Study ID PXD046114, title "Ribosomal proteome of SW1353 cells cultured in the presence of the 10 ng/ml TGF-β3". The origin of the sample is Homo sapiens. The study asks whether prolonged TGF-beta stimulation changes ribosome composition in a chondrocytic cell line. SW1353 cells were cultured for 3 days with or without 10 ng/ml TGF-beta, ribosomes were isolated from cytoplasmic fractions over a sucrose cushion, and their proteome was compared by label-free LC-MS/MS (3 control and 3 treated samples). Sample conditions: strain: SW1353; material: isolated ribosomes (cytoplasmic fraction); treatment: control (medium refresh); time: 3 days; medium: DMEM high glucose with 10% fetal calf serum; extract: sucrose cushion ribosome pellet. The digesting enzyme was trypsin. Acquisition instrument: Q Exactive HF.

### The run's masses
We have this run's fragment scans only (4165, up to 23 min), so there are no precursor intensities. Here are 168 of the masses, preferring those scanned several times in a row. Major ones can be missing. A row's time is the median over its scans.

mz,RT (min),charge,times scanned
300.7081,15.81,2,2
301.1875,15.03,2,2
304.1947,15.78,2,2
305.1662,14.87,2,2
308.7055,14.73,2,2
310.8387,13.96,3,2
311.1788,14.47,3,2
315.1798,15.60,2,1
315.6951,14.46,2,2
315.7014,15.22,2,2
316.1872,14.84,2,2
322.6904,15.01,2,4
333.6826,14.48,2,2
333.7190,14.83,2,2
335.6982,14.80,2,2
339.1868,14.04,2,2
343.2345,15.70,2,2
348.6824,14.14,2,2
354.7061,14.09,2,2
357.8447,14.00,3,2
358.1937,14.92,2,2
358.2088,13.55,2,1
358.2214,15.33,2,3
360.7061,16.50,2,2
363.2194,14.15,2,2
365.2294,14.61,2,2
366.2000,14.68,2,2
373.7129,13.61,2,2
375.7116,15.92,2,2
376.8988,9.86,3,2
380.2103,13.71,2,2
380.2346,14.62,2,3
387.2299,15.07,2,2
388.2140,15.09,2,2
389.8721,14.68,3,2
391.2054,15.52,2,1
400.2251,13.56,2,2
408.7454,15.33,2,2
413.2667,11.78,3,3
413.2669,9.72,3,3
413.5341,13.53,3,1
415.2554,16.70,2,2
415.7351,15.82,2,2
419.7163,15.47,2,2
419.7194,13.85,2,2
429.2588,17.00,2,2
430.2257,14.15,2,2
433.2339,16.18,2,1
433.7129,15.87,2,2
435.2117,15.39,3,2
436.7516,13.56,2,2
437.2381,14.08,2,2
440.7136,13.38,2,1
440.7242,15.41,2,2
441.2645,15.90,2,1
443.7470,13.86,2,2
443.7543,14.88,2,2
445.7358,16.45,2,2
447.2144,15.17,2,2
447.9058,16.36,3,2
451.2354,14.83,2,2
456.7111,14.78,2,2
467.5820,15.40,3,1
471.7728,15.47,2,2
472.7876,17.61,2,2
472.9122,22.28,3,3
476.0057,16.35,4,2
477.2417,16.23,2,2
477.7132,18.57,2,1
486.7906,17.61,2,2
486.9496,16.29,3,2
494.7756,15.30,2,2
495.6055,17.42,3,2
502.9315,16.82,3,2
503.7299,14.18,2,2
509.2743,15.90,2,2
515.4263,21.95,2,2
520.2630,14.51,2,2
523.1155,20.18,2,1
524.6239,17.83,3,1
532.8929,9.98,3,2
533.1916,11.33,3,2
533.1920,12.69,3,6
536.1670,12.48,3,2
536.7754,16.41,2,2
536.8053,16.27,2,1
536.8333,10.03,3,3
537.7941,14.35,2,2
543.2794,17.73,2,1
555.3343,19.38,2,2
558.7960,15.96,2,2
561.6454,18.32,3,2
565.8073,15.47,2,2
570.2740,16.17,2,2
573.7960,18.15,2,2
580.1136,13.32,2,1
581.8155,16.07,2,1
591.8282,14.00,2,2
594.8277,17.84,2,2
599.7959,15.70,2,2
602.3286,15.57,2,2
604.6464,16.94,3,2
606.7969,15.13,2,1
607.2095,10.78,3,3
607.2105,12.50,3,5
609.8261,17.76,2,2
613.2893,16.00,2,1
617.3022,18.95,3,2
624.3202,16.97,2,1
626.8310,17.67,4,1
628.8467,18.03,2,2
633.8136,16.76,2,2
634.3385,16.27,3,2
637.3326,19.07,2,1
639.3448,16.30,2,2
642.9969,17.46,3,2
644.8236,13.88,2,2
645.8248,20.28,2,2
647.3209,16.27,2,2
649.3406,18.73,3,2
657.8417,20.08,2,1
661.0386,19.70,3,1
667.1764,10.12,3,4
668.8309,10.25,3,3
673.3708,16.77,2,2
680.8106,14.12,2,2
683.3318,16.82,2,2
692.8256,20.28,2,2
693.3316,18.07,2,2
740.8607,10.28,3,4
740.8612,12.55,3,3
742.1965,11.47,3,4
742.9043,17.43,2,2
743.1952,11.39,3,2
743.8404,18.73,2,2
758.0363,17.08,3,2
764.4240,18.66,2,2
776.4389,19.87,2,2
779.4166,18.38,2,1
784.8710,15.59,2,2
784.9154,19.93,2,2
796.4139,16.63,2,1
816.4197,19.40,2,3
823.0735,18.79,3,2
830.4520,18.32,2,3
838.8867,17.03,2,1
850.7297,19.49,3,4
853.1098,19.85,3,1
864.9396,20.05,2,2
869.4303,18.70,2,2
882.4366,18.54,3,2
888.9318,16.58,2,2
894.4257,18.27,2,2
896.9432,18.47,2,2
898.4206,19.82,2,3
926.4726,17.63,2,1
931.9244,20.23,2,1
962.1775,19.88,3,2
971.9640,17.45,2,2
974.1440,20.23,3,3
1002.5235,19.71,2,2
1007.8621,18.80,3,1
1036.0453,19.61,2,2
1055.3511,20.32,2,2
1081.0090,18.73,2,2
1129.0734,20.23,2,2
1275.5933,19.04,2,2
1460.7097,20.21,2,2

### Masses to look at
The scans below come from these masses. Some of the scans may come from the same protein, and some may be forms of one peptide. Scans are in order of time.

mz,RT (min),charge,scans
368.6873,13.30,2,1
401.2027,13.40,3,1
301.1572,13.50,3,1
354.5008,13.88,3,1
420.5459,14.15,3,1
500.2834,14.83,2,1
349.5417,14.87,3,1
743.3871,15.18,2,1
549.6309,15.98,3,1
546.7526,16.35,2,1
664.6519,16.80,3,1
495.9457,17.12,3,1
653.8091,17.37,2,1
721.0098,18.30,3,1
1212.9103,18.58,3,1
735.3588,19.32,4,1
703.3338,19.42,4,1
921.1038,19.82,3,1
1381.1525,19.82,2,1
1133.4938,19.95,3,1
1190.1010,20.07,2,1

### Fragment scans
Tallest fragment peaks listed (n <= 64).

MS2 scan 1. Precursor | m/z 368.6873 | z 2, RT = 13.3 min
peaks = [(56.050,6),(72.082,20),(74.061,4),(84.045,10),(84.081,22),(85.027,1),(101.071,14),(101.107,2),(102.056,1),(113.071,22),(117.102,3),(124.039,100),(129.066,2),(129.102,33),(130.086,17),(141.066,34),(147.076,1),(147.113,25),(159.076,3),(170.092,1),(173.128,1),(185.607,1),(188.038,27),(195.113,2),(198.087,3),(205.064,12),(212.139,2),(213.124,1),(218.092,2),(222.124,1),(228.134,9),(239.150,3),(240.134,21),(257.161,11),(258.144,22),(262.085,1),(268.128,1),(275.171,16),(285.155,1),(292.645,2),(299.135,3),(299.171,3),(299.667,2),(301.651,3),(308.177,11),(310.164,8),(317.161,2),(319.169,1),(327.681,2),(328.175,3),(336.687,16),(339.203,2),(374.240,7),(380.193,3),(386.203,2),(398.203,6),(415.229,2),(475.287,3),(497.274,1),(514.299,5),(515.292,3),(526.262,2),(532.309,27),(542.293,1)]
Peptide call: GM[Oxidation]GTVQK
How sure: 0.99
Could also be: none found
Peak identities:
m/z 141.07: b2-CH4SO
m/z 129.10: y1-H2O
m/z 532.31: y5
m/z 147.11: y1
m/z 258.14: y2-NH3
m/z 84.08: imm. K-NH3
m/z 72.08: imm. V
m/z 130.09: y1-NH3
m/z 275.17: y2
m/z 336.69: parent-CH4SO^2+
m/z 101.07: imm. Q
m/z 205.06: b2
m/z 257.16: y2-H2O
m/z 84.05: imm. Q-NH3
m/z 374.24: y3
m/z 398.20: b5-CH4SO
m/z 514.30: y5-H2O
m/z 74.06: imm. T
m/z 198.09: b3-CH4SO
m/z 475.29: y4
m/z 299.14: b4-CH4SO
m/z 386.20: internal-GTVQ
m/z 101.11: imm. K
m/z 526.26: b6-CH4SO
m/z 262.09: b3

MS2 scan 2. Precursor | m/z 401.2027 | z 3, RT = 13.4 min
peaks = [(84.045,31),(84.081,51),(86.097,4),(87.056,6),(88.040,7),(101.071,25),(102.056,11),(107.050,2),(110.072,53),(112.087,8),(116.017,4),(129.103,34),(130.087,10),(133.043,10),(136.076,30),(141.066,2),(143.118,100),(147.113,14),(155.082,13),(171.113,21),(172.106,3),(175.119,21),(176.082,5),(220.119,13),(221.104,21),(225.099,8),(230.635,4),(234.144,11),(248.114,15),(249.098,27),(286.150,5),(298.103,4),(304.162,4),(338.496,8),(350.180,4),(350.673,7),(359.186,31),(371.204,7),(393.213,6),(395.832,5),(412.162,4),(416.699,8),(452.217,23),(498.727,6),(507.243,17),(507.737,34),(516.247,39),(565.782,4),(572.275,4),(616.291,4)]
Peptide call: AVQADQERER
How sure: 0.99
Could also be: none found
Peak identities:
m/z 143.12: a2
m/z 516.25: y8^2+
m/z 507.74: y8-NH3^2+
m/z 359.19: y5^2+
m/z 84.05: imm. E-H2O
m/z 101.07: imm. Q
m/z 452.22: y7^2+
m/z 171.11: b2
m/z 175.12: y1
m/z 507.24: y8-H2O^2+
m/z 102.06: imm. E
m/z 112.09: imm. R-NH3
m/z 416.70: y6^2+
m/z 350.67: y5-NH3^2+
m/z 88.04: imm. D
m/z 286.15: y2-H2O
m/z 304.16: y2
m/z 572.28: y4-NH3
m/z 230.64: y3^2+
m/z 565.78: y9^2+
m/z 350.18: y5-H2O^2+

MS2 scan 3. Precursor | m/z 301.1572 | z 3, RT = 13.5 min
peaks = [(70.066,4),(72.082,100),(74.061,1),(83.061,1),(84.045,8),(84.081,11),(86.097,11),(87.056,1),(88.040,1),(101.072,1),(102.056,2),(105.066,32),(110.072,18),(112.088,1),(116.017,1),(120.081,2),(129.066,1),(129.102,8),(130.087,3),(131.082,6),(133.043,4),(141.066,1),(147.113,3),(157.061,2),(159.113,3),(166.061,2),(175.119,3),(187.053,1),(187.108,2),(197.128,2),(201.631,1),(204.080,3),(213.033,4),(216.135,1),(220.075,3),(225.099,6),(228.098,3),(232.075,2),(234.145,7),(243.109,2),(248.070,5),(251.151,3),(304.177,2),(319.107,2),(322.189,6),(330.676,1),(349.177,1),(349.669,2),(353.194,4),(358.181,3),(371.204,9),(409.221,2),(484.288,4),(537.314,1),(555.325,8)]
Peptide call: VSC[Carbamidomethyl]AIHSK
How sure: 0.99
Could also be: none found
Peak identities:
m/z 72.08: imm. V
m/z 110.07: imm. H
m/z 84.08: imm. K-NH3
m/z 86.10: imm. L/I
m/z 371.20: y3
m/z 555.33: y5
m/z 129.10: y1-H2O
m/z 234.15: y2
m/z 225.10: internal-HS
m/z 322.19: internal-AIH
m/z 248.07: internal-SC[Carbamidomethyl]
m/z 133.04: imm. C(cam)
m/z 353.19: y3-H2O
m/z 484.29: y4
m/z 147.11: y1
m/z 251.15: internal-IH
m/z 358.18: y6^2+
m/z 159.11: a2
m/z 220.08: internal-SC[Carbamidomethyl]-CO
m/z 204.08: internal-C[Carbamidomethyl]A-CO
m/z 130.09: y1-NH3
m/z 319.11: internal-SC[Carbamidomethyl]A
m/z 349.67: y6-NH3^2+
m/z 232.08: internal-C[Carbamidomethyl]A
m/z 187.11: b2
m/z 409.22: internal-AIHS
m/z 216.14: y2-H2O
m/z 74.06: y1^2+
m/z 537.31: y5-H2O
m/z 349.18: y6-H2O^2+

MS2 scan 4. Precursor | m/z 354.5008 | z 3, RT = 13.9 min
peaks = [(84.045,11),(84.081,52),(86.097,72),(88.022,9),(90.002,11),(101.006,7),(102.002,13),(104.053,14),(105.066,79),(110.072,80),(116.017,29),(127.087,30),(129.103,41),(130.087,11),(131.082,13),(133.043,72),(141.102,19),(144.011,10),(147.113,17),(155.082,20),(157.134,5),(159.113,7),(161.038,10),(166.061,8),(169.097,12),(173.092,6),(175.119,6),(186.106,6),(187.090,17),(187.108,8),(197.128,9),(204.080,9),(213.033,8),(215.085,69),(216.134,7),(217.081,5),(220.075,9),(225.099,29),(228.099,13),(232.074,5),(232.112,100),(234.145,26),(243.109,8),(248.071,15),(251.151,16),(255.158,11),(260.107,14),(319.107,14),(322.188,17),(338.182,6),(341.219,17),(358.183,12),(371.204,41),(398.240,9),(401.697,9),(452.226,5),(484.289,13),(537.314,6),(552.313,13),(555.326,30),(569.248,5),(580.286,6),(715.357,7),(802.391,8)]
Compared with scan 3, this peptide measures about 160.03 Da heavier. The peaks in common include that scan's y1, y2, y3, y4, y5 and y6^2+.
Peptide call: C[Carbamidomethyl]VSC[Carbamidomethyl]AIHSK
How sure: 0.99
Could also be: none found
Peak identities:
m/z 232.11: a2
m/z 110.07: imm. H
m/z 133.04: a1
m/z 86.10: imm. L/I
m/z 84.08: imm. K-NH3
m/z 371.20: y3
m/z 129.10: y1-H2O
m/z 555.33: y5
m/z 225.10: internal-HS
m/z 234.15: y2
m/z 147.11: y1
m/z 322.19: internal-AIH
m/z 251.15: internal-IH
m/z 248.07: internal-SC[Carbamidomethyl]
m/z 260.11: b2
m/z 319.11: internal-SC[Carbamidomethyl]A
m/z 484.29: y4
m/z 169.10: internal-VS-H2O
m/z 358.18: y6^2+
m/z 130.09: y1-NH3
m/z 401.70: y7^2+
m/z 220.08: internal-SC[Carbamidomethyl]-CO
m/z 204.08: internal-C[Carbamidomethyl]A-CO
m/z 187.11: internal-VS
m/z 802.39: y7
m/z 159.11: internal-VS-CO
m/z 216.13: y2-H2O
m/z 715.36: y6
m/z 537.31: y5-H2O
m/z 186.11: y3^2+
m/z 338.18: internal-IHS
m/z 232.07: internal-C[Carbamidomethyl]A

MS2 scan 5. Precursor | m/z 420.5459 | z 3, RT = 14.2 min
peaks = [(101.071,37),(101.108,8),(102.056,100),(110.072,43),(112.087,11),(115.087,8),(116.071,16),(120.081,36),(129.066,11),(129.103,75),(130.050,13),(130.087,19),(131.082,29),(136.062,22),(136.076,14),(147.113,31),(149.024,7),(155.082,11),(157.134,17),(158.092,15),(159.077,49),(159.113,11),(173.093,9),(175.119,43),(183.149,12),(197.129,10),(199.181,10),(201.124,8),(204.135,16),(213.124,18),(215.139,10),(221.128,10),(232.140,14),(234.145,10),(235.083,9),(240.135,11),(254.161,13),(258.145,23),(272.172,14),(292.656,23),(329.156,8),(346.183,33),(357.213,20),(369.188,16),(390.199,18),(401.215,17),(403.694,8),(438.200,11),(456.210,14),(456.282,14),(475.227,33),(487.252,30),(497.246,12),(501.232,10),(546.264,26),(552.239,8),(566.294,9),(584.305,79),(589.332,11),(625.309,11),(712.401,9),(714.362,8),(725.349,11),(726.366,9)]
Peptide call: KEVVEEAENGR
How sure: 0.99
Could also be: none found
Peak identities:
m/z 102.06: imm. E
m/z 175.12: y1
m/z 475.23: y4
m/z 346.18: y3
m/z 546.26: y5
m/z 258.15: b2
m/z 357.21: b3
m/z 158.09: y1-NH3
m/z 456.28: b4
m/z 232.14: y2
m/z 240.14: b2-H2O
m/z 112.09: imm. R-NH3
m/z 329.16: y3-NH3
m/z 101.11: a1
m/z 714.36: b6
Another precursor seems to contribute: RPDQQLQGEGK [z=3] - y1 147.11, y2 204.14, b2 254.16, b3 369.19, y4 390.20, b4 497.25, b5 625.31

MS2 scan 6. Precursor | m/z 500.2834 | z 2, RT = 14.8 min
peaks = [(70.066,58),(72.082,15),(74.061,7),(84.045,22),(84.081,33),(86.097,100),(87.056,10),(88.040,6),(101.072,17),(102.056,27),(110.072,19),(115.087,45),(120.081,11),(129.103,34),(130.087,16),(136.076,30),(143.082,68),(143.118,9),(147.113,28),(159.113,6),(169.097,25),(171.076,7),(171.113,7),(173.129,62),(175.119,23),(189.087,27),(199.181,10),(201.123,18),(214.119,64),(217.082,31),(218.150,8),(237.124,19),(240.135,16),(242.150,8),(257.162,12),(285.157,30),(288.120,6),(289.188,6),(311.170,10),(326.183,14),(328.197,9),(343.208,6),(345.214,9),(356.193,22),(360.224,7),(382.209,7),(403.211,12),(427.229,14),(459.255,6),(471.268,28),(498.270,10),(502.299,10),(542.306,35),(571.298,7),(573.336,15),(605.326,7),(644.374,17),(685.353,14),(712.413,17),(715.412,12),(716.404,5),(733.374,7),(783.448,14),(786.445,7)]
Peptide call: KSEIAAGPAR
How sure: 0.99
Could also be: none found
Peak identities:
m/z 86.10: imm. L/I
m/z 70.07: imm. P
m/z 542.31: y6
m/z 84.08: imm. K-NH3
m/z 471.27: y5
m/z 102.06: imm. E
m/z 175.12: y1
m/z 84.05: imm. E-H2O
m/z 326.18: y3-NH3
m/z 427.23: y9-H2O^2+
m/z 328.20: y7^2+
m/z 343.21: y3

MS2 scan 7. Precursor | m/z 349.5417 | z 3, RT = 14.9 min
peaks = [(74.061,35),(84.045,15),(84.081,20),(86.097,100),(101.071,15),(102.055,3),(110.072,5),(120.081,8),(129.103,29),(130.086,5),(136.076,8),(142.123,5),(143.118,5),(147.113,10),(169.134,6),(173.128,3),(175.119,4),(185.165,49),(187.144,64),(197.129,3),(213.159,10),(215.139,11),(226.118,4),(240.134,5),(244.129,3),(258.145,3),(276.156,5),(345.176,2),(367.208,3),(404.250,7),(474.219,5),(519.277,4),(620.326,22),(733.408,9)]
Peptide call: TLVITDKEK
How sure: 0.99
Could also be: none found
Peak identities:
m/z 86.10: imm. L/I
m/z 187.14: a2
m/z 185.17: internal-LV-CO
m/z 74.06: y1^2+
m/z 129.10: y1-H2O
m/z 620.33: y5
m/z 84.08: imm. K-NH3
m/z 84.05: imm. E-H2O
m/z 215.14: b2
m/z 213.16: internal-LV
m/z 147.11: y1
m/z 733.41: y6
m/z 404.25: y3
m/z 130.09: y1-NH3
m/z 474.22: internal-TDKE
m/z 276.16: y2
m/z 519.28: y4
m/z 244.13: internal-DK
m/z 102.06: imm. E
m/z 197.13: b2-H2O
m/z 258.15: y2-H2O
m/z 367.21: y6^2+
m/z 345.18: internal-TDK

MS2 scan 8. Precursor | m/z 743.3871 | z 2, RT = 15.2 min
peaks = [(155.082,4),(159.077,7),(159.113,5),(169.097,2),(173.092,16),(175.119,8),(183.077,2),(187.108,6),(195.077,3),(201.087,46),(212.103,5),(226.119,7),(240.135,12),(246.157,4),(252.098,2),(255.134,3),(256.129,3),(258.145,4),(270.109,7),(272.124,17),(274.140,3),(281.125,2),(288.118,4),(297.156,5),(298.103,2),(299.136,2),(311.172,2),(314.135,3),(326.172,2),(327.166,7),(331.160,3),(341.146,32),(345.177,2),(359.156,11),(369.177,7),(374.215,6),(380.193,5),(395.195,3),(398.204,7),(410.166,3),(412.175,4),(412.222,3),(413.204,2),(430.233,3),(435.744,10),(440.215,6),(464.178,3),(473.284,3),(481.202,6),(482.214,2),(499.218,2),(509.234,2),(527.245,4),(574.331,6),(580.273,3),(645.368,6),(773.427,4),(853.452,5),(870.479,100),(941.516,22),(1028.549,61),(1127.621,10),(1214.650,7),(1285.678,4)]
Peptide call: AEASVSAPQATVQAR
How sure: 0.99
Could also be: none found
Peak identities:
m/z 870.48: y8
m/z 1028.55: y10
m/z 201.09: b2
m/z 341.15: b4-H2O
m/z 941.52: y9
m/z 272.12: b3
m/z 173.09: a2
m/z 240.14: internal-ASV-H2O
m/z 359.16: b4
m/z 1127.62: y11
m/z 435.74: y8^2+
m/z 175.12: y1
m/z 159.08: internal-AS
m/z 270.11: internal-EAS-H2O
m/z 226.12: internal-PQ
m/z 1214.65: y12
m/z 398.20: internal-PQAT
m/z 574.33: y5
m/z 645.37: y6
m/z 374.22: y3
m/z 440.22: b5-H2O
m/z 187.11: internal-SV
m/z 159.11: internal-SV-CO
m/z 853.45: y8-NH3
m/z 297.16: internal-APQ
m/z 527.25: b6-H2O
m/z 1285.68: y13
m/z 258.15: internal-ASV
m/z 246.16: y2
m/z 288.12: internal-EAS
m/z 773.43: y7
m/z 256.13: internal-SAP
m/z 331.16: a4
m/z 473.28: y4
m/z 274.14: internal-SVS
m/z 169.10: internal-AP
m/z 345.18: internal-ASVS
m/z 183.08: b2-H2O

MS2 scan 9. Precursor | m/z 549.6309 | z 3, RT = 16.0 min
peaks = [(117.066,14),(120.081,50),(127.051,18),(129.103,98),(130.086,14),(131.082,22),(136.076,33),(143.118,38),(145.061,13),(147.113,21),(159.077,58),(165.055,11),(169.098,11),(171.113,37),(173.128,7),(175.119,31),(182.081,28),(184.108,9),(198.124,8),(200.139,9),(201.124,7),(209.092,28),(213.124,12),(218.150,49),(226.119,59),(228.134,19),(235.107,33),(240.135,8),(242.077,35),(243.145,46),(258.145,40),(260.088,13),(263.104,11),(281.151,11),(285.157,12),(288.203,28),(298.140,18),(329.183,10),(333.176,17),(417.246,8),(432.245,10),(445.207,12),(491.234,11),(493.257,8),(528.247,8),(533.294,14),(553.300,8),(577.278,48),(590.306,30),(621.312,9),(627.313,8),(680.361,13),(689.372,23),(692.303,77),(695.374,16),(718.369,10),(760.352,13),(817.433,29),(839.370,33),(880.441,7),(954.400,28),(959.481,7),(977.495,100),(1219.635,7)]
Peptide call: TGVAVNKPAEFTVDAK
How sure: 0.99
Could also be: none found
Peak identities:
m/z 977.50: y9
m/z 129.10: y1-H2O
m/z 159.08: b2
m/z 120.08: imm. F
m/z 218.15: y2
m/z 258.15: b3
m/z 131.08: a2
m/z 147.11: y1
m/z 228.13: internal-GVA
m/z 298.14: internal-PAE
m/z 333.18: y3
m/z 695.37: y13^2+
m/z 533.29: y5
m/z 130.09: y1-NH3
m/z 680.36: y6
m/z 445.21: internal-PAEF
m/z 285.16: internal-AVN
m/z 329.18: b4
m/z 432.25: y4
m/z 200.14: y2-H2O
m/z 553.30: y10^2+
m/z 240.14: b3-H2O
m/z 1219.64: y11
m/z 959.48: y9-H2O
m/z 880.44: y8
m/z 201.12: y2-NH3

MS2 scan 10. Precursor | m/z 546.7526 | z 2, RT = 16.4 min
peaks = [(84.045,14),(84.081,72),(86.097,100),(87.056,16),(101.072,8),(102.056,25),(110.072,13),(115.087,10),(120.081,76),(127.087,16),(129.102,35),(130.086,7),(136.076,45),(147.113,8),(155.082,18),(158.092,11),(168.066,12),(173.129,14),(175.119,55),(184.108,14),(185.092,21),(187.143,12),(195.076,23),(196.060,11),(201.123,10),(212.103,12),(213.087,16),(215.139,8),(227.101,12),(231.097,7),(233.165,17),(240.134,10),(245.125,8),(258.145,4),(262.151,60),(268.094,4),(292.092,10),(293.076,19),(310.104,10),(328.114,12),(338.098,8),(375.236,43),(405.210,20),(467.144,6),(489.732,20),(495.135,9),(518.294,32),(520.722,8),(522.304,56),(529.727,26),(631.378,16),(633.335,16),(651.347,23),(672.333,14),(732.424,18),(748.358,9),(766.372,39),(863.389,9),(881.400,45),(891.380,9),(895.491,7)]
Peptide call: NPDDEFLSR
How sure: 0.99
Could also be: none found
Peak identities:
m/z 86.10: imm. L/I
m/z 120.08: imm. F
m/z 262.15: y2
m/z 522.30: y4
m/z 175.12: y1
m/z 881.40: y7
m/z 375.24: y3
m/z 766.37: y6
m/z 102.06: imm. E
m/z 195.08: b2-NH3
m/z 651.35: y5
m/z 185.09: internal-PD-CO
m/z 489.73: y8^2+
m/z 633.34: y5-H2O
m/z 87.06: a1
m/z 213.09: internal-PD
m/z 173.13: internal-LS-CO
m/z 184.11: a2
m/z 84.05: imm. E-H2O
m/z 328.11: internal-PDD
m/z 212.10: b2
m/z 158.09: y1-NH3
m/z 310.10: b3-NH3
m/z 201.12: internal-LS
m/z 748.36: y6-H2O
m/z 863.39: y7-H2O
m/z 245.13: y2-NH3

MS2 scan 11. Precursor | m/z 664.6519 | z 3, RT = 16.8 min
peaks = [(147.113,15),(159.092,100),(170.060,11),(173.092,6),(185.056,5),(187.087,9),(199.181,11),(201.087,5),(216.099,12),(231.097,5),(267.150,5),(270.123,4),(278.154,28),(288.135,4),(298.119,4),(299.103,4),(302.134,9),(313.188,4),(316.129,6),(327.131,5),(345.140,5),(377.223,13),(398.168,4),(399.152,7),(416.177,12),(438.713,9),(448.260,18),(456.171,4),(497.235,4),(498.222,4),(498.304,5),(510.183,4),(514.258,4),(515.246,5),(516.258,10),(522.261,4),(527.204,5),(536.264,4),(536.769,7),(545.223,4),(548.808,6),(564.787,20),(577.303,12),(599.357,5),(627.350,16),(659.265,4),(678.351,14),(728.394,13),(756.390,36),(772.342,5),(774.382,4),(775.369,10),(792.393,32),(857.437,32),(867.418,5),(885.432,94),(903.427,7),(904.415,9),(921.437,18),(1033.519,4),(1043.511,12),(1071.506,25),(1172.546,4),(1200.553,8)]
Peptide call: LIRDEEEWENTEAVMK
How sure: 0.99
Could also be: none found
Peak identities:
m/z 159.09: imm. W
m/z 885.43: b7
m/z 756.39: b6
m/z 857.44: a7
m/z 792.39: y7
m/z 278.15: y2
m/z 1071.51: b8
m/z 921.44: y8
m/z 448.26: y4
m/z 627.35: b5
m/z 147.11: y1
m/z 678.35: y6
m/z 377.22: y3
m/z 728.39: a6
m/z 416.18: internal-NTEA
m/z 1043.51: a8
m/z 577.30: y5
m/z 216.10: internal-NT
m/z 199.18: a2
m/z 775.37: y7-NH3
m/z 904.42: y8-NH3
m/z 302.13: internal-TEA
m/z 1200.55: b9
m/z 903.43: y8-H2O
m/z 173.09: internal-EA-CO
m/z 316.13: internal-EW
m/z 201.09: internal-EA
m/z 498.30: b4
m/z 345.14: internal-ENT
m/z 867.42: b7-H2O
m/z 327.13: internal-ENT-H2O
m/z 599.36: a5
m/z 231.10: internal-TE
m/z 536.26: b8^2+
m/z 774.38: y7-H2O
m/z 288.14: internal-EW-CO
m/z 298.12: internal-EW-H2O

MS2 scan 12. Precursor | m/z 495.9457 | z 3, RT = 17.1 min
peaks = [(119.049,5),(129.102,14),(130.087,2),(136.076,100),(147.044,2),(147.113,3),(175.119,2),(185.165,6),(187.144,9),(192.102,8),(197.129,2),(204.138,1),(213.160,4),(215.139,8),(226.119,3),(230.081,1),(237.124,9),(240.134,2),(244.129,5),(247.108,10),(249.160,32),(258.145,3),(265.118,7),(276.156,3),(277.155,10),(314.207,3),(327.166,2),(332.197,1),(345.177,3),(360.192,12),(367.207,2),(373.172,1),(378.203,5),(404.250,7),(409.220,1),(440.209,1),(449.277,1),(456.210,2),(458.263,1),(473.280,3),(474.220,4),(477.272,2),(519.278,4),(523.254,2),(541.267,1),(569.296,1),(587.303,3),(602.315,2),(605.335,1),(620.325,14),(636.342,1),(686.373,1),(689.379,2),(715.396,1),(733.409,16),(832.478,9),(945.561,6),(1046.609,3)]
Relative to scan 7, this peptide measures about 439.21 Da heavier. Recurring here: that scan's y1, y2, y3, y4, y5, y6 and y6^2+.
Peptide call: YLYTLVITDKEK
How sure: 0.99
Could also be: none found
Peak identities:
m/z 136.08: imm. Y
m/z 249.16: a2
m/z 733.41: y6
m/z 620.33: y5
m/z 129.10: y1-H2O
m/z 360.19: internal-LYT-H2O
m/z 247.11: internal-YT-H2O
m/z 277.16: b2
m/z 187.14: internal-TL-CO
m/z 832.48: y7
m/z 237.12: internal-YT-CO
m/z 215.14: internal-TL
m/z 265.12: internal-YT
m/z 404.25: y3
m/z 185.17: internal-LV-CO
m/z 945.56: y8
m/z 378.20: internal-LYT
m/z 244.13: internal-DK
m/z 519.28: y4
m/z 213.16: internal-LV
m/z 474.22: internal-TDKE
m/z 276.16: y2
m/z 345.18: internal-TDK
m/z 258.15: y2-H2O
m/z 314.21: internal-TLV
m/z 1046.61: y9
m/z 473.28: y8^2+
m/z 147.11: y1
m/z 197.13: internal-TL-H2O
m/z 130.09: y1-NH3
m/z 523.25: b4-H2O
m/z 327.17: internal-TDK-H2O
m/z 367.21: y6^2+
m/z 602.32: y5-H2O
m/z 477.27: internal-YTLV
m/z 458.26: internal-ITDK
m/z 715.40: y6-H2O
m/z 373.17: internal-DKE
m/z 541.27: b4
m/z 636.34: b5-H2O
m/z 605.34: y10^2+

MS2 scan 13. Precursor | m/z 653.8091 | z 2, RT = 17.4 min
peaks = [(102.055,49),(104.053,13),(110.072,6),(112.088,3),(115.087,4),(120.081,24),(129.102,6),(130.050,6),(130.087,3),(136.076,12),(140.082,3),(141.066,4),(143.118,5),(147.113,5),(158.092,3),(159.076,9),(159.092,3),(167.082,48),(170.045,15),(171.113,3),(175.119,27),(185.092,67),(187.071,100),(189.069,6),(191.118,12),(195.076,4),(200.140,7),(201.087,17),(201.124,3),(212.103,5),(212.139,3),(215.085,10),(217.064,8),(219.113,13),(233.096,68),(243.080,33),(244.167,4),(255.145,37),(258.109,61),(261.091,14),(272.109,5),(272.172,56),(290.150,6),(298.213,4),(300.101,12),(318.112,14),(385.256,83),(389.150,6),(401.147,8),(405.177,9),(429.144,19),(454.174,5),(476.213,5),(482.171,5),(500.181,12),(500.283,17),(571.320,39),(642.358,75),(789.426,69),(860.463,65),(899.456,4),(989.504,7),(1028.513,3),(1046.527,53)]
Peptide call: EMGEAFAADIPR
How sure: 0.99
Could also be: none found
Peak identities:
m/z 187.07: internal-GE
m/z 385.26: y3
m/z 642.36: y6
m/z 789.43: y7
m/z 233.10: a2
m/z 860.46: y8
m/z 258.11: internal-GEA
m/z 272.17: y2
m/z 1046.53: y10
m/z 102.06: a1
m/z 571.32: y5
m/z 255.15: y2-NH3
m/z 243.08: b2-H2O
m/z 175.12: y1
m/z 120.08: imm. F
m/z 429.14: b4-H2O
m/z 201.09: internal-EA
m/z 500.28: y4
m/z 261.09: b2
m/z 318.11: b3
m/z 104.05: imm. M
m/z 219.11: internal-AF
m/z 300.10: b3-H2O
m/z 191.12: internal-AF-CO
m/z 500.18: b5-H2O
m/z 405.18: internal-GEAF
m/z 159.08: internal-GE-CO
m/z 989.50: y9
m/z 189.07: internal-MG
m/z 290.15: internal-AFA
m/z 389.15: internal-MGEA
m/z 112.09: imm. R-NH3
m/z 158.09: y1-NH3
m/z 1028.51: y10-H2O

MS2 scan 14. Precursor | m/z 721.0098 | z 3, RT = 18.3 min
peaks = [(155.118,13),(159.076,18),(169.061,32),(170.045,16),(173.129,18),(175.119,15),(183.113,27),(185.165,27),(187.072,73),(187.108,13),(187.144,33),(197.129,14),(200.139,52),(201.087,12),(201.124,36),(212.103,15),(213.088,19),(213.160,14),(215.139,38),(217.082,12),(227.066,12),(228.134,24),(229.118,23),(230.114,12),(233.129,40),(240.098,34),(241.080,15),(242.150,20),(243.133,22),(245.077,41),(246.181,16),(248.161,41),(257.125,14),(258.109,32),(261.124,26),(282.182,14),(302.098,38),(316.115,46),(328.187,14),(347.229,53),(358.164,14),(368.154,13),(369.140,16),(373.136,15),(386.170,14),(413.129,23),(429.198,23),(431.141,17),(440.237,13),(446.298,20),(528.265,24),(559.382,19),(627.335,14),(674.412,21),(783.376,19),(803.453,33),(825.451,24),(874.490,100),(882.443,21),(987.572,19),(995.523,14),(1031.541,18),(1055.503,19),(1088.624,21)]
Peptide call: [Acetyl]-SGEDEQQEQTIAEDLVVTK
How sure: 0.99
Could also be: none found
Peak identities:
m/z 874.49: y8
m/z 187.07: b2
m/z 347.23: y3
m/z 316.12: b3
m/z 248.16: y2
m/z 302.10: internal-GED
m/z 215.14: y4-NH3^2+
m/z 803.45: y7
m/z 169.06: b2-H2O
m/z 413.13: b4-H2O
m/z 429.20: internal-IAED
m/z 1088.62: y10
m/z 674.41: y6
m/z 446.30: y4
m/z 559.38: y5
m/z 987.57: y9
m/z 159.08: a2
m/z 431.14: b4
m/z 373.14: internal-DEQ
m/z 386.17: internal-EQQ
m/z 328.19: internal-DLV
m/z 358.16: internal-EDL
m/z 368.15: internal-EQQ-H2O

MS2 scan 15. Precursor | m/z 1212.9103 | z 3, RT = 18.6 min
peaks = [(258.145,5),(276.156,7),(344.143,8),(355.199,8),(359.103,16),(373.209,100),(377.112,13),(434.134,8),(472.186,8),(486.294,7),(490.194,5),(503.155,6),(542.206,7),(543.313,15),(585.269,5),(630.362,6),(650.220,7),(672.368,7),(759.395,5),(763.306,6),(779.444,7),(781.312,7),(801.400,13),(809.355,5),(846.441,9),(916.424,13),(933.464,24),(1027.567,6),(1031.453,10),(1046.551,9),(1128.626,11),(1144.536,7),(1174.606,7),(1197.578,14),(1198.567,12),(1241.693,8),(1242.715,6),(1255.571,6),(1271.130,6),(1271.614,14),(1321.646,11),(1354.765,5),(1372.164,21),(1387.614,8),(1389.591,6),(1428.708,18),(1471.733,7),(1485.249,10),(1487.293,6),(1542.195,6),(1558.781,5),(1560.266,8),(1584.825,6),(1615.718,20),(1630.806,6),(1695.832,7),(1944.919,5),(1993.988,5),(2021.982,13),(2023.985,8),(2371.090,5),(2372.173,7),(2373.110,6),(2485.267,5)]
Peptide call: C[Carbamidomethyl]SEGSFLLTTFPRPVTVEPMDQLDDEEGLPEK
How sure: 0.99
Could also be: none found
Peak identities:
m/z 373.21: y3
m/z 1372.16: y24^2+
m/z 1615.72: y14
m/z 1428.71: y25^2+
m/z 359.10: b3-H2O
m/z 543.31: y5
m/z 1197.58: y21^2+
m/z 916.42: y8
m/z 2021.98: b18
m/z 801.40: y7
m/z 377.11: b3
m/z 1321.65: y23^2+
m/z 1031.45: y9
m/z 1485.25: y26^2+
m/z 472.19: internal-PMDQ
m/z 355.20: y3-H2O
m/z 434.13: b4
m/z 1387.61: y12
m/z 276.16: y2
m/z 650.22: b6-H2O
m/z 781.31: b7
m/z 486.29: y4
m/z 1144.54: y10
m/z 1630.81: y29^2+
m/z 763.31: b7-H2O
m/z 1271.13: y22^2+
m/z 503.16: b5-H2O
m/z 1255.57: y11-NH3
m/z 258.15: y2-H2O
m/z 585.27: internal-PMDQL
m/z 1558.78: y27^2+

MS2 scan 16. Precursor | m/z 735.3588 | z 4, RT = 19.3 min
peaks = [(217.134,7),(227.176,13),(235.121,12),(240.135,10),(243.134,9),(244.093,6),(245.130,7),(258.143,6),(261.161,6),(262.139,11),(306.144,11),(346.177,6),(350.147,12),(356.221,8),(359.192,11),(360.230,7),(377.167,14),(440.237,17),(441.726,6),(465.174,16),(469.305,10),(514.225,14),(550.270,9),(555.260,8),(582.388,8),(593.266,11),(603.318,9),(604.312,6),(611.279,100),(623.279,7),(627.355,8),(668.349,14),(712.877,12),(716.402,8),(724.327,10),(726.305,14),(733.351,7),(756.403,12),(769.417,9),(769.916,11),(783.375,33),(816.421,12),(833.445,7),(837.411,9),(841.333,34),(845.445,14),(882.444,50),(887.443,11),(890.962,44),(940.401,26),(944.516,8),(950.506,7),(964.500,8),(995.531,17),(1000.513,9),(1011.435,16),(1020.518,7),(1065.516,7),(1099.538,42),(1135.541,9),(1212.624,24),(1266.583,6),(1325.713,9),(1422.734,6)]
Peptide call: KETPFLEVITHELQDFAVDDPHDDK
How sure: 0.99
Could also be: none found
Peak identities:
m/z 611.28: y5
m/z 882.44: b15-NH3^2+
m/z 890.96: b15^2+
m/z 841.33: y7
m/z 940.40: y8
m/z 465.17: internal-DDPH
m/z 1011.44: y9
m/z 377.17: y3
m/z 726.31: y6
m/z 845.45: b7
m/z 514.23: y4
m/z 712.88: b12^2+
m/z 235.12: internal-PH
m/z 350.15: internal-DPH
m/z 769.92: b13^2+ M+1
m/z 593.27: y5-H2O
m/z 359.19: b3
m/z 306.14: y5^2+
m/z 262.14: y2
m/z 240.14: b2-H2O
m/z 243.13: internal-LE
m/z 769.42: b13^2+
m/z 603.32: b5
m/z 944.52: b8
m/z 964.50: b16^2+
m/z 716.40: b6
m/z 245.13: internal-PF
m/z 217.13: internal-PF-CO
m/z 833.45: b14^2+
m/z 244.09: internal-QD
m/z 346.18: internal-TPF
m/z 258.14: b2
m/z 261.16: internal-FL

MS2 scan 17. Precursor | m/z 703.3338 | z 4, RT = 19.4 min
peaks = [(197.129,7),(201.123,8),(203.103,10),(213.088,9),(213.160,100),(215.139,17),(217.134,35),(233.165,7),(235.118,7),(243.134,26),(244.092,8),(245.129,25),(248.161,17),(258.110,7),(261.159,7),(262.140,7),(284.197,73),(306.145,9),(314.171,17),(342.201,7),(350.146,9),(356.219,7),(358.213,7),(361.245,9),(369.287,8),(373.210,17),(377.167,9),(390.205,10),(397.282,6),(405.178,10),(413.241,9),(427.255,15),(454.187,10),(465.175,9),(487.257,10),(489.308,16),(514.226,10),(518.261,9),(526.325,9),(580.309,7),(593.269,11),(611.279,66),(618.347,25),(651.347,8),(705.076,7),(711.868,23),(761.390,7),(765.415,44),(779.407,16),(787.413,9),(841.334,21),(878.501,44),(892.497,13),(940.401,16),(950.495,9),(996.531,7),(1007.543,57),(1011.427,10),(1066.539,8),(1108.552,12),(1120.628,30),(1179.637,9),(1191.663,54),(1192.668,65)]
Compared with scan 16, the neutral mass is about 128.10 Da lighter. Shared peaks include scan 16's y2, y3, y4, y5, y5^2+, y7 and y8.
Peptide call: ETPFLEVITHELQDFAVDDPHDDK
How sure: 0.90
Could also be: none found
Peak identities:
m/z 611.28: y5
m/z 841.33: y7
m/z 940.40: y8
m/z 593.27: y5-H2O
m/z 203.10: a2
m/z 514.23: y4
m/z 213.09: b2-H2O
m/z 306.15: y5^2+
m/z 377.17: y3
m/z 262.14: y2
Another precursor seems to contribute: VLALELFEQITK [z=2] - b2 213.16, y2 248.16, b3 284.20, y3 361.25, b4 397.28, b5 526.33, y5 618.35, y6 765.42, y7 878.50, y8 1007.54, y9 1120.63, y10 1191.66

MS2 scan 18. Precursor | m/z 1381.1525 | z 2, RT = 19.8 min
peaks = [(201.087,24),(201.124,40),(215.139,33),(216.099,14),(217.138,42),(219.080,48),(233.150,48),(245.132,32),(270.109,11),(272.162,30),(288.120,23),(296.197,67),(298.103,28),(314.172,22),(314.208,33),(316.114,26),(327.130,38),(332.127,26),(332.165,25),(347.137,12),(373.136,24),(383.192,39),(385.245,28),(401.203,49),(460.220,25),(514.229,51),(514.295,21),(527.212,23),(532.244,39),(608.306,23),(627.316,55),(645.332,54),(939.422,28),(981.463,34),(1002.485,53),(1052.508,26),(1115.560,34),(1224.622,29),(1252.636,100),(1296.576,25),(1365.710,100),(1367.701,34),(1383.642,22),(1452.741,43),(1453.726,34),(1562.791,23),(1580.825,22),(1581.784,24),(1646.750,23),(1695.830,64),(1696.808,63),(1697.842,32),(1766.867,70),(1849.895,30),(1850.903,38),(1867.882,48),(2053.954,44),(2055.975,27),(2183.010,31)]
Peptide call: ISLAEMLEDLHISQDATGEEGASMLT
How sure: 0.99
Could also be: none found
Peak identities:
m/z 1365.71: b12
m/z 1252.64: b11
m/z 1766.87: b16
m/z 296.20: b3-H2O
m/z 1695.83: b15
m/z 627.32: b6-H2O
m/z 645.33: b6
m/z 1002.49: b9
m/z 401.20: internal-SLAE
m/z 233.15: y2
m/z 1867.88: b17
m/z 219.08: internal-SM
m/z 2053.95: b19
m/z 1452.74: b13
m/z 217.14: internal-ML-CO
m/z 201.12: b2
m/z 1850.90: b17-NH3
m/z 1115.56: b10
m/z 314.21: b3
m/z 215.14: y2-H2O
m/z 245.13: internal-ML
m/z 2183.01: b20
m/z 272.16: internal-SLA
m/z 1849.90: b17-H2O
m/z 298.10: internal-GEE-H2O
m/z 385.25: b4
m/z 332.13: internal-AEM
m/z 316.11: internal-GEE
m/z 332.17: internal-SML
m/z 373.14: internal-GEEG
m/z 201.09: internal-AE
m/z 1562.79: b14-H2O
m/z 288.12: internal-DAT
m/z 1646.75: y16
m/z 1580.83: b14
m/z 314.17: internal-LAE
m/z 514.30: b5
m/z 216.10: internal-SQ
m/z 347.14: internal-GASM
m/z 270.11: internal-DAT-H2O

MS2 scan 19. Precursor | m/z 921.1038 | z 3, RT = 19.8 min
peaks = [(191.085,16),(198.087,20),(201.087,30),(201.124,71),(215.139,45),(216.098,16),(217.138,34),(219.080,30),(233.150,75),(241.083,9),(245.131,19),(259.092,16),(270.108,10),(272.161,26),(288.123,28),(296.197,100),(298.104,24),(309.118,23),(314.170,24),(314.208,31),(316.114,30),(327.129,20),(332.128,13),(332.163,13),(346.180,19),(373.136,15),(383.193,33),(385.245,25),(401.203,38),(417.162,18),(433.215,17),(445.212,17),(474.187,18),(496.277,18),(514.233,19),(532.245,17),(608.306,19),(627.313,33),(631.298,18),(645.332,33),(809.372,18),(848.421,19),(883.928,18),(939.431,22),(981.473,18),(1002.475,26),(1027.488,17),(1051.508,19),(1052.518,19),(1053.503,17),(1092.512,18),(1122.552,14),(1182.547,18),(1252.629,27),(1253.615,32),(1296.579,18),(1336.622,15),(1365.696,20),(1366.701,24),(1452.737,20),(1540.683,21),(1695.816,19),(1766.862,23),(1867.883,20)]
Same neutral mass as scan 18, in a different charge state and at about the same time. The peaks in common include that scan's b9, b11, b12, b13, b15, b16, b17 and y2.
Peptide call: ISLAEMLEDLHISQDATGEEGASMLT
How sure: 0.99
Could also be: none found
Peak identities:
m/z 296.20: b3-H2O
m/z 233.15: y2
m/z 201.12: b2
m/z 215.14: y2-H2O
m/z 401.20: internal-SLAE
m/z 217.14: internal-ML-CO
m/z 645.33: b6
m/z 627.31: b6-H2O
m/z 314.21: b3
m/z 201.09: internal-AE
m/z 219.08: internal-SM
m/z 316.11: internal-GEE
m/z 1252.63: b11
m/z 1002.48: b9
m/z 272.16: internal-SLA
m/z 385.25: b4
m/z 1366.70: b12 M+1
m/z 314.17: internal-LAE
m/z 298.10: internal-GEE-H2O
m/z 1766.86: b16
m/z 1365.70: b12
m/z 1452.74: b13
m/z 198.09: internal-SQ-H2O
m/z 1867.88: b17
m/z 1695.82: b15
m/z 848.42: b15^2+
m/z 245.13: internal-ML
m/z 346.18: y3-H2O
m/z 496.28: b5-H2O
m/z 883.93: b16^2+
m/z 417.16: internal-TGEE
m/z 433.22: y4-H2O
m/z 445.21: internal-LAEM
m/z 1027.49: b19^2+
m/z 216.10: internal-SQ
m/z 259.09: internal-EE
m/z 191.09: internal-SM-CO
m/z 373.14: internal-GEEG
m/z 332.16: internal-SML
m/z 332.13: internal-AEM
m/z 241.08: internal-EE-H2O

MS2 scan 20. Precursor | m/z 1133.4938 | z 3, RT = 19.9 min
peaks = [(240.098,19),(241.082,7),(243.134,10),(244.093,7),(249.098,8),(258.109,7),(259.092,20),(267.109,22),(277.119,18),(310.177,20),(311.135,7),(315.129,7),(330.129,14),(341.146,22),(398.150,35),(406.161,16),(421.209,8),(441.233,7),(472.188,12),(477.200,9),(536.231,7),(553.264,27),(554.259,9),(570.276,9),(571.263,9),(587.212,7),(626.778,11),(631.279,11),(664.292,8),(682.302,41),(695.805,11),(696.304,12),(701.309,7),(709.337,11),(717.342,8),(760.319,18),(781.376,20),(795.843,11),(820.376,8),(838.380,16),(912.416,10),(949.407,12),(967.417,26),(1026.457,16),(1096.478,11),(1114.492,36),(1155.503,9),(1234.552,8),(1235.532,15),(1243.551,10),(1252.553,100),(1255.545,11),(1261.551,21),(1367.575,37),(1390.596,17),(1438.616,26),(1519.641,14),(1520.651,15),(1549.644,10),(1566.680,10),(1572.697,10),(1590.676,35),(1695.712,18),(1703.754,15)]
Peptide call: EHMPTLEEFFEEAIEQADPENMVENEYK
How sure: 0.99
Could also be: none found
Peak identities:
m/z 1252.55: y10
m/z 682.30: y5
m/z 1367.58: y11
m/z 1114.49: b9
m/z 1590.68: b13
m/z 398.15: b3
m/z 553.26: y4
m/z 967.42: b8
m/z 1438.62: y12
m/z 267.11: b2
m/z 341.15: internal-PEN
m/z 1261.55: b10
m/z 310.18: y2
m/z 781.38: y6
m/z 259.09: internal-EE
m/z 240.10: internal-EQ-H2O
m/z 1695.71: y14
m/z 760.32: b12^2+
m/z 277.12: internal-EF
m/z 1390.60: b11
m/z 406.16: internal-EEF
m/z 1026.46: y8
m/z 838.38: b7
m/z 1520.65: b12 M+1
m/z 1703.75: b14
m/z 1235.53: y10-NH3
m/z 330.13: internal-EEA
m/z 1519.64: b12
m/z 949.41: b8-H2O
m/z 696.30: b11^2+ M+1
m/z 472.19: internal-PENM
m/z 631.28: b10^2+
m/z 795.84: b13^2+
m/z 695.81: b11^2+
m/z 626.78: y10^2+
m/z 709.34: b6
m/z 1096.48: b9-H2O
m/z 1243.55: b10-H2O
m/z 1549.64: y13-NH3
m/z 1572.70: b13-H2O
m/z 1566.68: y13
m/z 243.13: internal-LE
m/z 912.42: y7
m/z 1155.50: y9
m/z 477.20: b4-H2O
m/z 570.28: internal-PTLEE
m/z 664.29: y5-H2O
m/z 249.10: b2-H2O
m/z 421.21: y3-H2O
m/z 820.38: b7-H2O
m/z 717.34: internal-PTLEEF
m/z 1234.55: y10-H2O
m/z 258.11: internal-EQ
m/z 244.09: internal-EN
m/z 441.23: internal-PTLE
m/z 536.23: y4-NH3
m/z 315.13: internal-QAD
m/z 241.08: internal-EE-H2O

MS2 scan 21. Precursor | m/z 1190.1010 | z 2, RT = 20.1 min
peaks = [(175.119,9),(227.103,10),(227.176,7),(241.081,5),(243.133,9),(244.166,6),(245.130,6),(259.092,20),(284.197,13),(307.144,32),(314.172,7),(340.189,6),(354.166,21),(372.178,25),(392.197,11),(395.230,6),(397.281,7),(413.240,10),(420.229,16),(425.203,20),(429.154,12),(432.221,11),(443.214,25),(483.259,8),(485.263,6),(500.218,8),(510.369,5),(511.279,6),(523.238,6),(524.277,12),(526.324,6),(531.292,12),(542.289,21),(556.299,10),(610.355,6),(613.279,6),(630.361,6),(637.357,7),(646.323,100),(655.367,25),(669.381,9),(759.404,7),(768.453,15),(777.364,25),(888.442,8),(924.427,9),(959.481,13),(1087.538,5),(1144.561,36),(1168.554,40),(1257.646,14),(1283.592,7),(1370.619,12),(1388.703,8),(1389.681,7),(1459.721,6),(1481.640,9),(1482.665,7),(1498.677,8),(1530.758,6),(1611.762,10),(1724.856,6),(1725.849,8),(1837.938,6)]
Peptide call: EELAVLLLQSDPFFMPEIC[Carbamidomethyl]K
How sure: 0.99
Could also be: none found
Peak identities:
m/z 646.32: y5
m/z 1168.55: y9
m/z 307.14: y2
m/z 777.36: y6
m/z 655.37: b6
m/z 443.21: b4
m/z 372.18: b3
m/z 354.17: b3-H2O
m/z 542.29: b5
m/z 425.20: b4-H2O
m/z 259.09: b2
m/z 420.23: y3
m/z 768.45: b7
m/z 284.20: internal-LAV
m/z 524.28: b5-H2O
m/z 1370.62: y11
m/z 392.20: internal-PFF
m/z 413.24: internal-ELAV
m/z 1611.76: y13
m/z 227.10: internal-PE
m/z 924.43: y7
m/z 243.13: internal-EL
m/z 1481.64: y12-NH3
m/z 500.22: internal-PEIC[Carbamidomethyl]
m/z 1498.68: y12
m/z 1725.85: y14 M+1
m/z 637.36: b6-H2O
m/z 397.28: internal-LAVL
m/z 314.17: internal-ELA
m/z 1283.59: y10
m/z 227.18: internal-LL
m/z 245.13: internal-PF
m/z 340.19: internal-PEI
m/z 1724.86: y14
m/z 1837.94: y15
m/z 523.24: internal-PFFM
m/z 241.08: b2-H2O

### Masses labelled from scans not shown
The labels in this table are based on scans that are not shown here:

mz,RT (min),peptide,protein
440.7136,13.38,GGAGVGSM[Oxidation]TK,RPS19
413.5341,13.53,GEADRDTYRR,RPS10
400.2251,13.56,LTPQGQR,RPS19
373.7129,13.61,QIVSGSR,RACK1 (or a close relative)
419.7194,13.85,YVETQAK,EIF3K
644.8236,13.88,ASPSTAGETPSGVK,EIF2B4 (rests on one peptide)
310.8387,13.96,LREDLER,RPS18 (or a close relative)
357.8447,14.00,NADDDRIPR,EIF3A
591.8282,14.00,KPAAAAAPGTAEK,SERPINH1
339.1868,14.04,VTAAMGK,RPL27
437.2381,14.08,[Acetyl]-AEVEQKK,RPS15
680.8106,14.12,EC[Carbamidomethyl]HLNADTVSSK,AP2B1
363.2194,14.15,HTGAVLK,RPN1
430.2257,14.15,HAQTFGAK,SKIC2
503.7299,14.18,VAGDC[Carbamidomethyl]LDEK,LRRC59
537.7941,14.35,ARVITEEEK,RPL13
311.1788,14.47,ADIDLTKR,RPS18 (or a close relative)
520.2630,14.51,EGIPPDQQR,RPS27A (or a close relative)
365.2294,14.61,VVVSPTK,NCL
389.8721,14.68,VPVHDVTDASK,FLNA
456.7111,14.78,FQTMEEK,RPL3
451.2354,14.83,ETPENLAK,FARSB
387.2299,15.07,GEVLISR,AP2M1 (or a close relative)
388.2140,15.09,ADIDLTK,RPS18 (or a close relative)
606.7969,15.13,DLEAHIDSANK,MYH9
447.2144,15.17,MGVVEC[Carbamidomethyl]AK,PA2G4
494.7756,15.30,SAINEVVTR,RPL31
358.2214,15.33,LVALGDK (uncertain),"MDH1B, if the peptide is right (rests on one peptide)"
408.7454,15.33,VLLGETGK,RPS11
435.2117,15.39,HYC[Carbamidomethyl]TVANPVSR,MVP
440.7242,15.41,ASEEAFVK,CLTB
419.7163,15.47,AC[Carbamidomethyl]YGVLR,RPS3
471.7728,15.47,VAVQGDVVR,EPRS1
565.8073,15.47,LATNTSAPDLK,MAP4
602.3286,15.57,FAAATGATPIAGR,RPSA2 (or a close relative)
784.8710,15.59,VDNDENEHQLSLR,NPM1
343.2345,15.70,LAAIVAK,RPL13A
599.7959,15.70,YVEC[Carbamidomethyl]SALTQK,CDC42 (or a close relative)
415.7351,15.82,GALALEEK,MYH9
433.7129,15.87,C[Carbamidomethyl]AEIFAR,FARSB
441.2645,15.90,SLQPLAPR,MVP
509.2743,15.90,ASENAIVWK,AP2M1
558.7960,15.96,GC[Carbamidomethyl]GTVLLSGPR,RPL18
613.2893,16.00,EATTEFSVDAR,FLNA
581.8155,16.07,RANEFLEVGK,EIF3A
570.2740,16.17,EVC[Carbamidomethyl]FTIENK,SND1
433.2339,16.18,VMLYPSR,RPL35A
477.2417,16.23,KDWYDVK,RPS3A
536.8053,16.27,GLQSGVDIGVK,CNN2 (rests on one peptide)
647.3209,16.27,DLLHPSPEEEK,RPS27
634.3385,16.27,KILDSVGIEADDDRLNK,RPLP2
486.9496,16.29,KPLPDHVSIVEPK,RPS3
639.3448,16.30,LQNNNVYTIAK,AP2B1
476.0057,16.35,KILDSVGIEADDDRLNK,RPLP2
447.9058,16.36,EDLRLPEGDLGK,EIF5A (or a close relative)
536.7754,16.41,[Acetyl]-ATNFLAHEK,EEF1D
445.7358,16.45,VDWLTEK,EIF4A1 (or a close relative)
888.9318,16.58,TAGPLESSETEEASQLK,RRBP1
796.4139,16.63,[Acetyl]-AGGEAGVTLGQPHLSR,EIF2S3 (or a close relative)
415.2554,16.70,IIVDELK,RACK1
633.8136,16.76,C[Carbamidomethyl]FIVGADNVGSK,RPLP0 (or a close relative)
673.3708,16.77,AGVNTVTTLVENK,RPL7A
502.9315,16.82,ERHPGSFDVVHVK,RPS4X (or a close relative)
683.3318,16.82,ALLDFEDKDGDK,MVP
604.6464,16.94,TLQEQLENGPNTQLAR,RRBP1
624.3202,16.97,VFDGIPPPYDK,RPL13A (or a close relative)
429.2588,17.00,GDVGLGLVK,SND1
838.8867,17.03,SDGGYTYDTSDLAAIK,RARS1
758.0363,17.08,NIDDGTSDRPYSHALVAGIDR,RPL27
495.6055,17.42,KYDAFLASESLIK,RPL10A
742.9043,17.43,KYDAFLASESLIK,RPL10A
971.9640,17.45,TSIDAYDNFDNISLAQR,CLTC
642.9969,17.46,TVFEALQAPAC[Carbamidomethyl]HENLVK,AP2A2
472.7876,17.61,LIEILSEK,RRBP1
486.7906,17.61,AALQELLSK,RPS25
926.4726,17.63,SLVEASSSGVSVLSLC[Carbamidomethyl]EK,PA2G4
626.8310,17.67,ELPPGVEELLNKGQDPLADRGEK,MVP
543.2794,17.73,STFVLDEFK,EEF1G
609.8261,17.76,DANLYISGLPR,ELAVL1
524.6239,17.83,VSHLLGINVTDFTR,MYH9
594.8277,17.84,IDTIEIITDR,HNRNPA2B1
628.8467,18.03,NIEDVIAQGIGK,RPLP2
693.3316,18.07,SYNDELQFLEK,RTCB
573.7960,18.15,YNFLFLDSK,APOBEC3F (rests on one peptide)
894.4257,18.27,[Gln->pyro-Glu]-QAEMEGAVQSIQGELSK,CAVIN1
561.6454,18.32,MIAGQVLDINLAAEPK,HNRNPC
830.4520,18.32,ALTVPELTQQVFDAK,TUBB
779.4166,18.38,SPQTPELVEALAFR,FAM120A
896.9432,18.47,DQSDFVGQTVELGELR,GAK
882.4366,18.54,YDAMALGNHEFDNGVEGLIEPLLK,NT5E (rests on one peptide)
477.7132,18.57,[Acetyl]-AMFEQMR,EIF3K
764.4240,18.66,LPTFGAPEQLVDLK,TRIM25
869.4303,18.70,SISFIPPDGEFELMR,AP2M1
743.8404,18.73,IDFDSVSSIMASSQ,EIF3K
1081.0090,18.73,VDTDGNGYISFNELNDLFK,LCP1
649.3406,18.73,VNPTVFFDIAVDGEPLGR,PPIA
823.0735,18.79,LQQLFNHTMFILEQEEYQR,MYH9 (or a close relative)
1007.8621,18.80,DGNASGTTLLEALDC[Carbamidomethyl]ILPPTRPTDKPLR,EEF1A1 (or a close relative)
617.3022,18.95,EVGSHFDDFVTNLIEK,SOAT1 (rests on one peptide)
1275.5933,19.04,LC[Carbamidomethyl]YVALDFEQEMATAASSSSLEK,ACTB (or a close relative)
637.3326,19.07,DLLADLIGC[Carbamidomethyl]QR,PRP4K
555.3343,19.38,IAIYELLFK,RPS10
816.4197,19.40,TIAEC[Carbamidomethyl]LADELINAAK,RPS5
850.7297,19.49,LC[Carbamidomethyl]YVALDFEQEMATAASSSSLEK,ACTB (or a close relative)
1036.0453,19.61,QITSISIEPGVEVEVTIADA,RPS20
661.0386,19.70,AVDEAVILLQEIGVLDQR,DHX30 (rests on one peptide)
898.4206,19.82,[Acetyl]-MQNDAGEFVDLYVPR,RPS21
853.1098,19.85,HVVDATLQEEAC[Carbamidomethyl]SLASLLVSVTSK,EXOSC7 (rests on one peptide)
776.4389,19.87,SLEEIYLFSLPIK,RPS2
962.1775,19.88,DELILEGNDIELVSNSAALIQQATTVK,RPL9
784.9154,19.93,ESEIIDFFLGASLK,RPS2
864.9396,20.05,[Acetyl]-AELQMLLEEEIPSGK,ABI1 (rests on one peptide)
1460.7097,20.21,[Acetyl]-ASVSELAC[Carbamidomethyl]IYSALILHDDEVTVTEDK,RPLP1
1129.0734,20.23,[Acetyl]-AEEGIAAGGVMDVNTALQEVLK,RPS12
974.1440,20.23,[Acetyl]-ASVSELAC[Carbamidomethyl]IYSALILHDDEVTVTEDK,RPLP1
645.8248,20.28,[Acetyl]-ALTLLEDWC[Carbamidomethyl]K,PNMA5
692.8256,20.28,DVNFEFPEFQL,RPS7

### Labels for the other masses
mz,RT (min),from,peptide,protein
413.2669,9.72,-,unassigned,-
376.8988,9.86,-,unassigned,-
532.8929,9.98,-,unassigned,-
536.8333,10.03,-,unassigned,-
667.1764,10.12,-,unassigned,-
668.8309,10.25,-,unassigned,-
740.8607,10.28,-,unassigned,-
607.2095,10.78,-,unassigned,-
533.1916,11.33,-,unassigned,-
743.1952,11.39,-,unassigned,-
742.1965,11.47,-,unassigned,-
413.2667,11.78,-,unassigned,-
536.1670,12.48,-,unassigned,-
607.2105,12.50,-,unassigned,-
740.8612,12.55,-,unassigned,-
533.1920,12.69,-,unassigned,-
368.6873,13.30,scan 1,GM[Oxidation]GTVQK,RPL21
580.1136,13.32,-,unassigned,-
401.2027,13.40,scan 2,AVQADQERER,LRRC59
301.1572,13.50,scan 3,VSC[Carbamidomethyl]AIHSK,RPS26 (or a close relative)
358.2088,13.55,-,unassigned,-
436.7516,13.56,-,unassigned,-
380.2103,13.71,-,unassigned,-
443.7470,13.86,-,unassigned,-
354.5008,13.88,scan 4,C[Carbamidomethyl]VSC[Carbamidomethyl]AIHSK,RPS26 (or a close relative)
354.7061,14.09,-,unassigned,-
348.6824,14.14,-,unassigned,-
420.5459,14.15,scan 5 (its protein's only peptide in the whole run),KEVVEEAENGR,PTMA (rests on one peptide)
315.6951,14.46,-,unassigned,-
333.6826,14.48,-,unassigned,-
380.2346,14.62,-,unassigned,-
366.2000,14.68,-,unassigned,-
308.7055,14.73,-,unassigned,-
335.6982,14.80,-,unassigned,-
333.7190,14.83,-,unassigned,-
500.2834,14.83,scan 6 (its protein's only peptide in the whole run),KSEIAAGPAR,RNF212 (rests on one peptide)
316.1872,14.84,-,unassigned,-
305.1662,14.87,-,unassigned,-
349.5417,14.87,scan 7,TLVITDKEK,RPL38
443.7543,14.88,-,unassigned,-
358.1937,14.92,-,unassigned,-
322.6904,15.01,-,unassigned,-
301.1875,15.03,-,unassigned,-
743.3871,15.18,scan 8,AEASVSAPQATVQAR,PNMA5
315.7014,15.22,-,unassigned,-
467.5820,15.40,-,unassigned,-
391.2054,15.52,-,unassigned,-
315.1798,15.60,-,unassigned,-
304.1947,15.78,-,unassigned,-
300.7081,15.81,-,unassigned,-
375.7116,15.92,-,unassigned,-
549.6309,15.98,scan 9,TGVAVNKPAEFTVDAK,FLNA
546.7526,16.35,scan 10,NPDDEFLSR,PNMA5
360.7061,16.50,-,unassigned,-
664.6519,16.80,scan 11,LIRDEEEWENTEAVMK,PNMA5
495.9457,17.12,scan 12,YLYTLVITDKEK,RPL38
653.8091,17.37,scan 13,EMGEAFAADIPR,AP2A1
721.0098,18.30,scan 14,[Acetyl]-SGEDEQQEQTIAEDLVVTK,PA2G4
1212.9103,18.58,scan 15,C[Carbamidomethyl]SEGSFLLTTFPRPVTVEPMDQLDDEEGLPEK,NONO
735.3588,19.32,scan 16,KETPFLEVITHELQDFAVDDPHDDK,NEMF
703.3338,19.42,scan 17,ETPFLEVITHELQDFAVDDPHDDK,NEMF
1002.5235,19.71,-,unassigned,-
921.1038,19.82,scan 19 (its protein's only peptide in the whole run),ISLAEMLEDLHISQDATGEEGASMLT,NMD3 (rests on one peptide)
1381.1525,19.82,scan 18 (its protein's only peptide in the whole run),ISLAEMLEDLHISQDATGEEGASMLT,NMD3 (rests on one peptide)
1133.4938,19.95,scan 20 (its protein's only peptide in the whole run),EHMPTLEEFFEEAIEQADPENMVENEYK,THOC1 (rests on one peptide)
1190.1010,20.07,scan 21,EELAVLLLQSDPFFMPEIC[Carbamidomethyl]K,ZC3HAV1
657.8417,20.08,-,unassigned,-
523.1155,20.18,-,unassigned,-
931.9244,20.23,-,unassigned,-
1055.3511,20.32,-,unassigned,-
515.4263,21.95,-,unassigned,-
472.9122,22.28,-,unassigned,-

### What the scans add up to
- Scans 3 and 4: 2 peptides of Small ribosomal subunit protein eS26 (RPS26, P62854). These scans cover residues 74-82 of its 115 residues. Each could also come from a close relative.
- Scans 7 and 12: 2 peptides of Large ribosomal subunit protein eL38 (RPL38, P63173). These scans cover residues 41-52 of its 70 residues.
- Scans 8, 10 and 11: 3 peptides of Paraneoplastic antigen-like protein 5 (PNMA5, Q96PV4). These scans cover residues 97-105, 324-339 and 358-372 of its 448 residues.
- Scans 16 and 17: 2 peptides of Ribosome quality control complex subunit NEMF (NEMF, O60524). These scans cover residues 941-965 of its 1076 residues.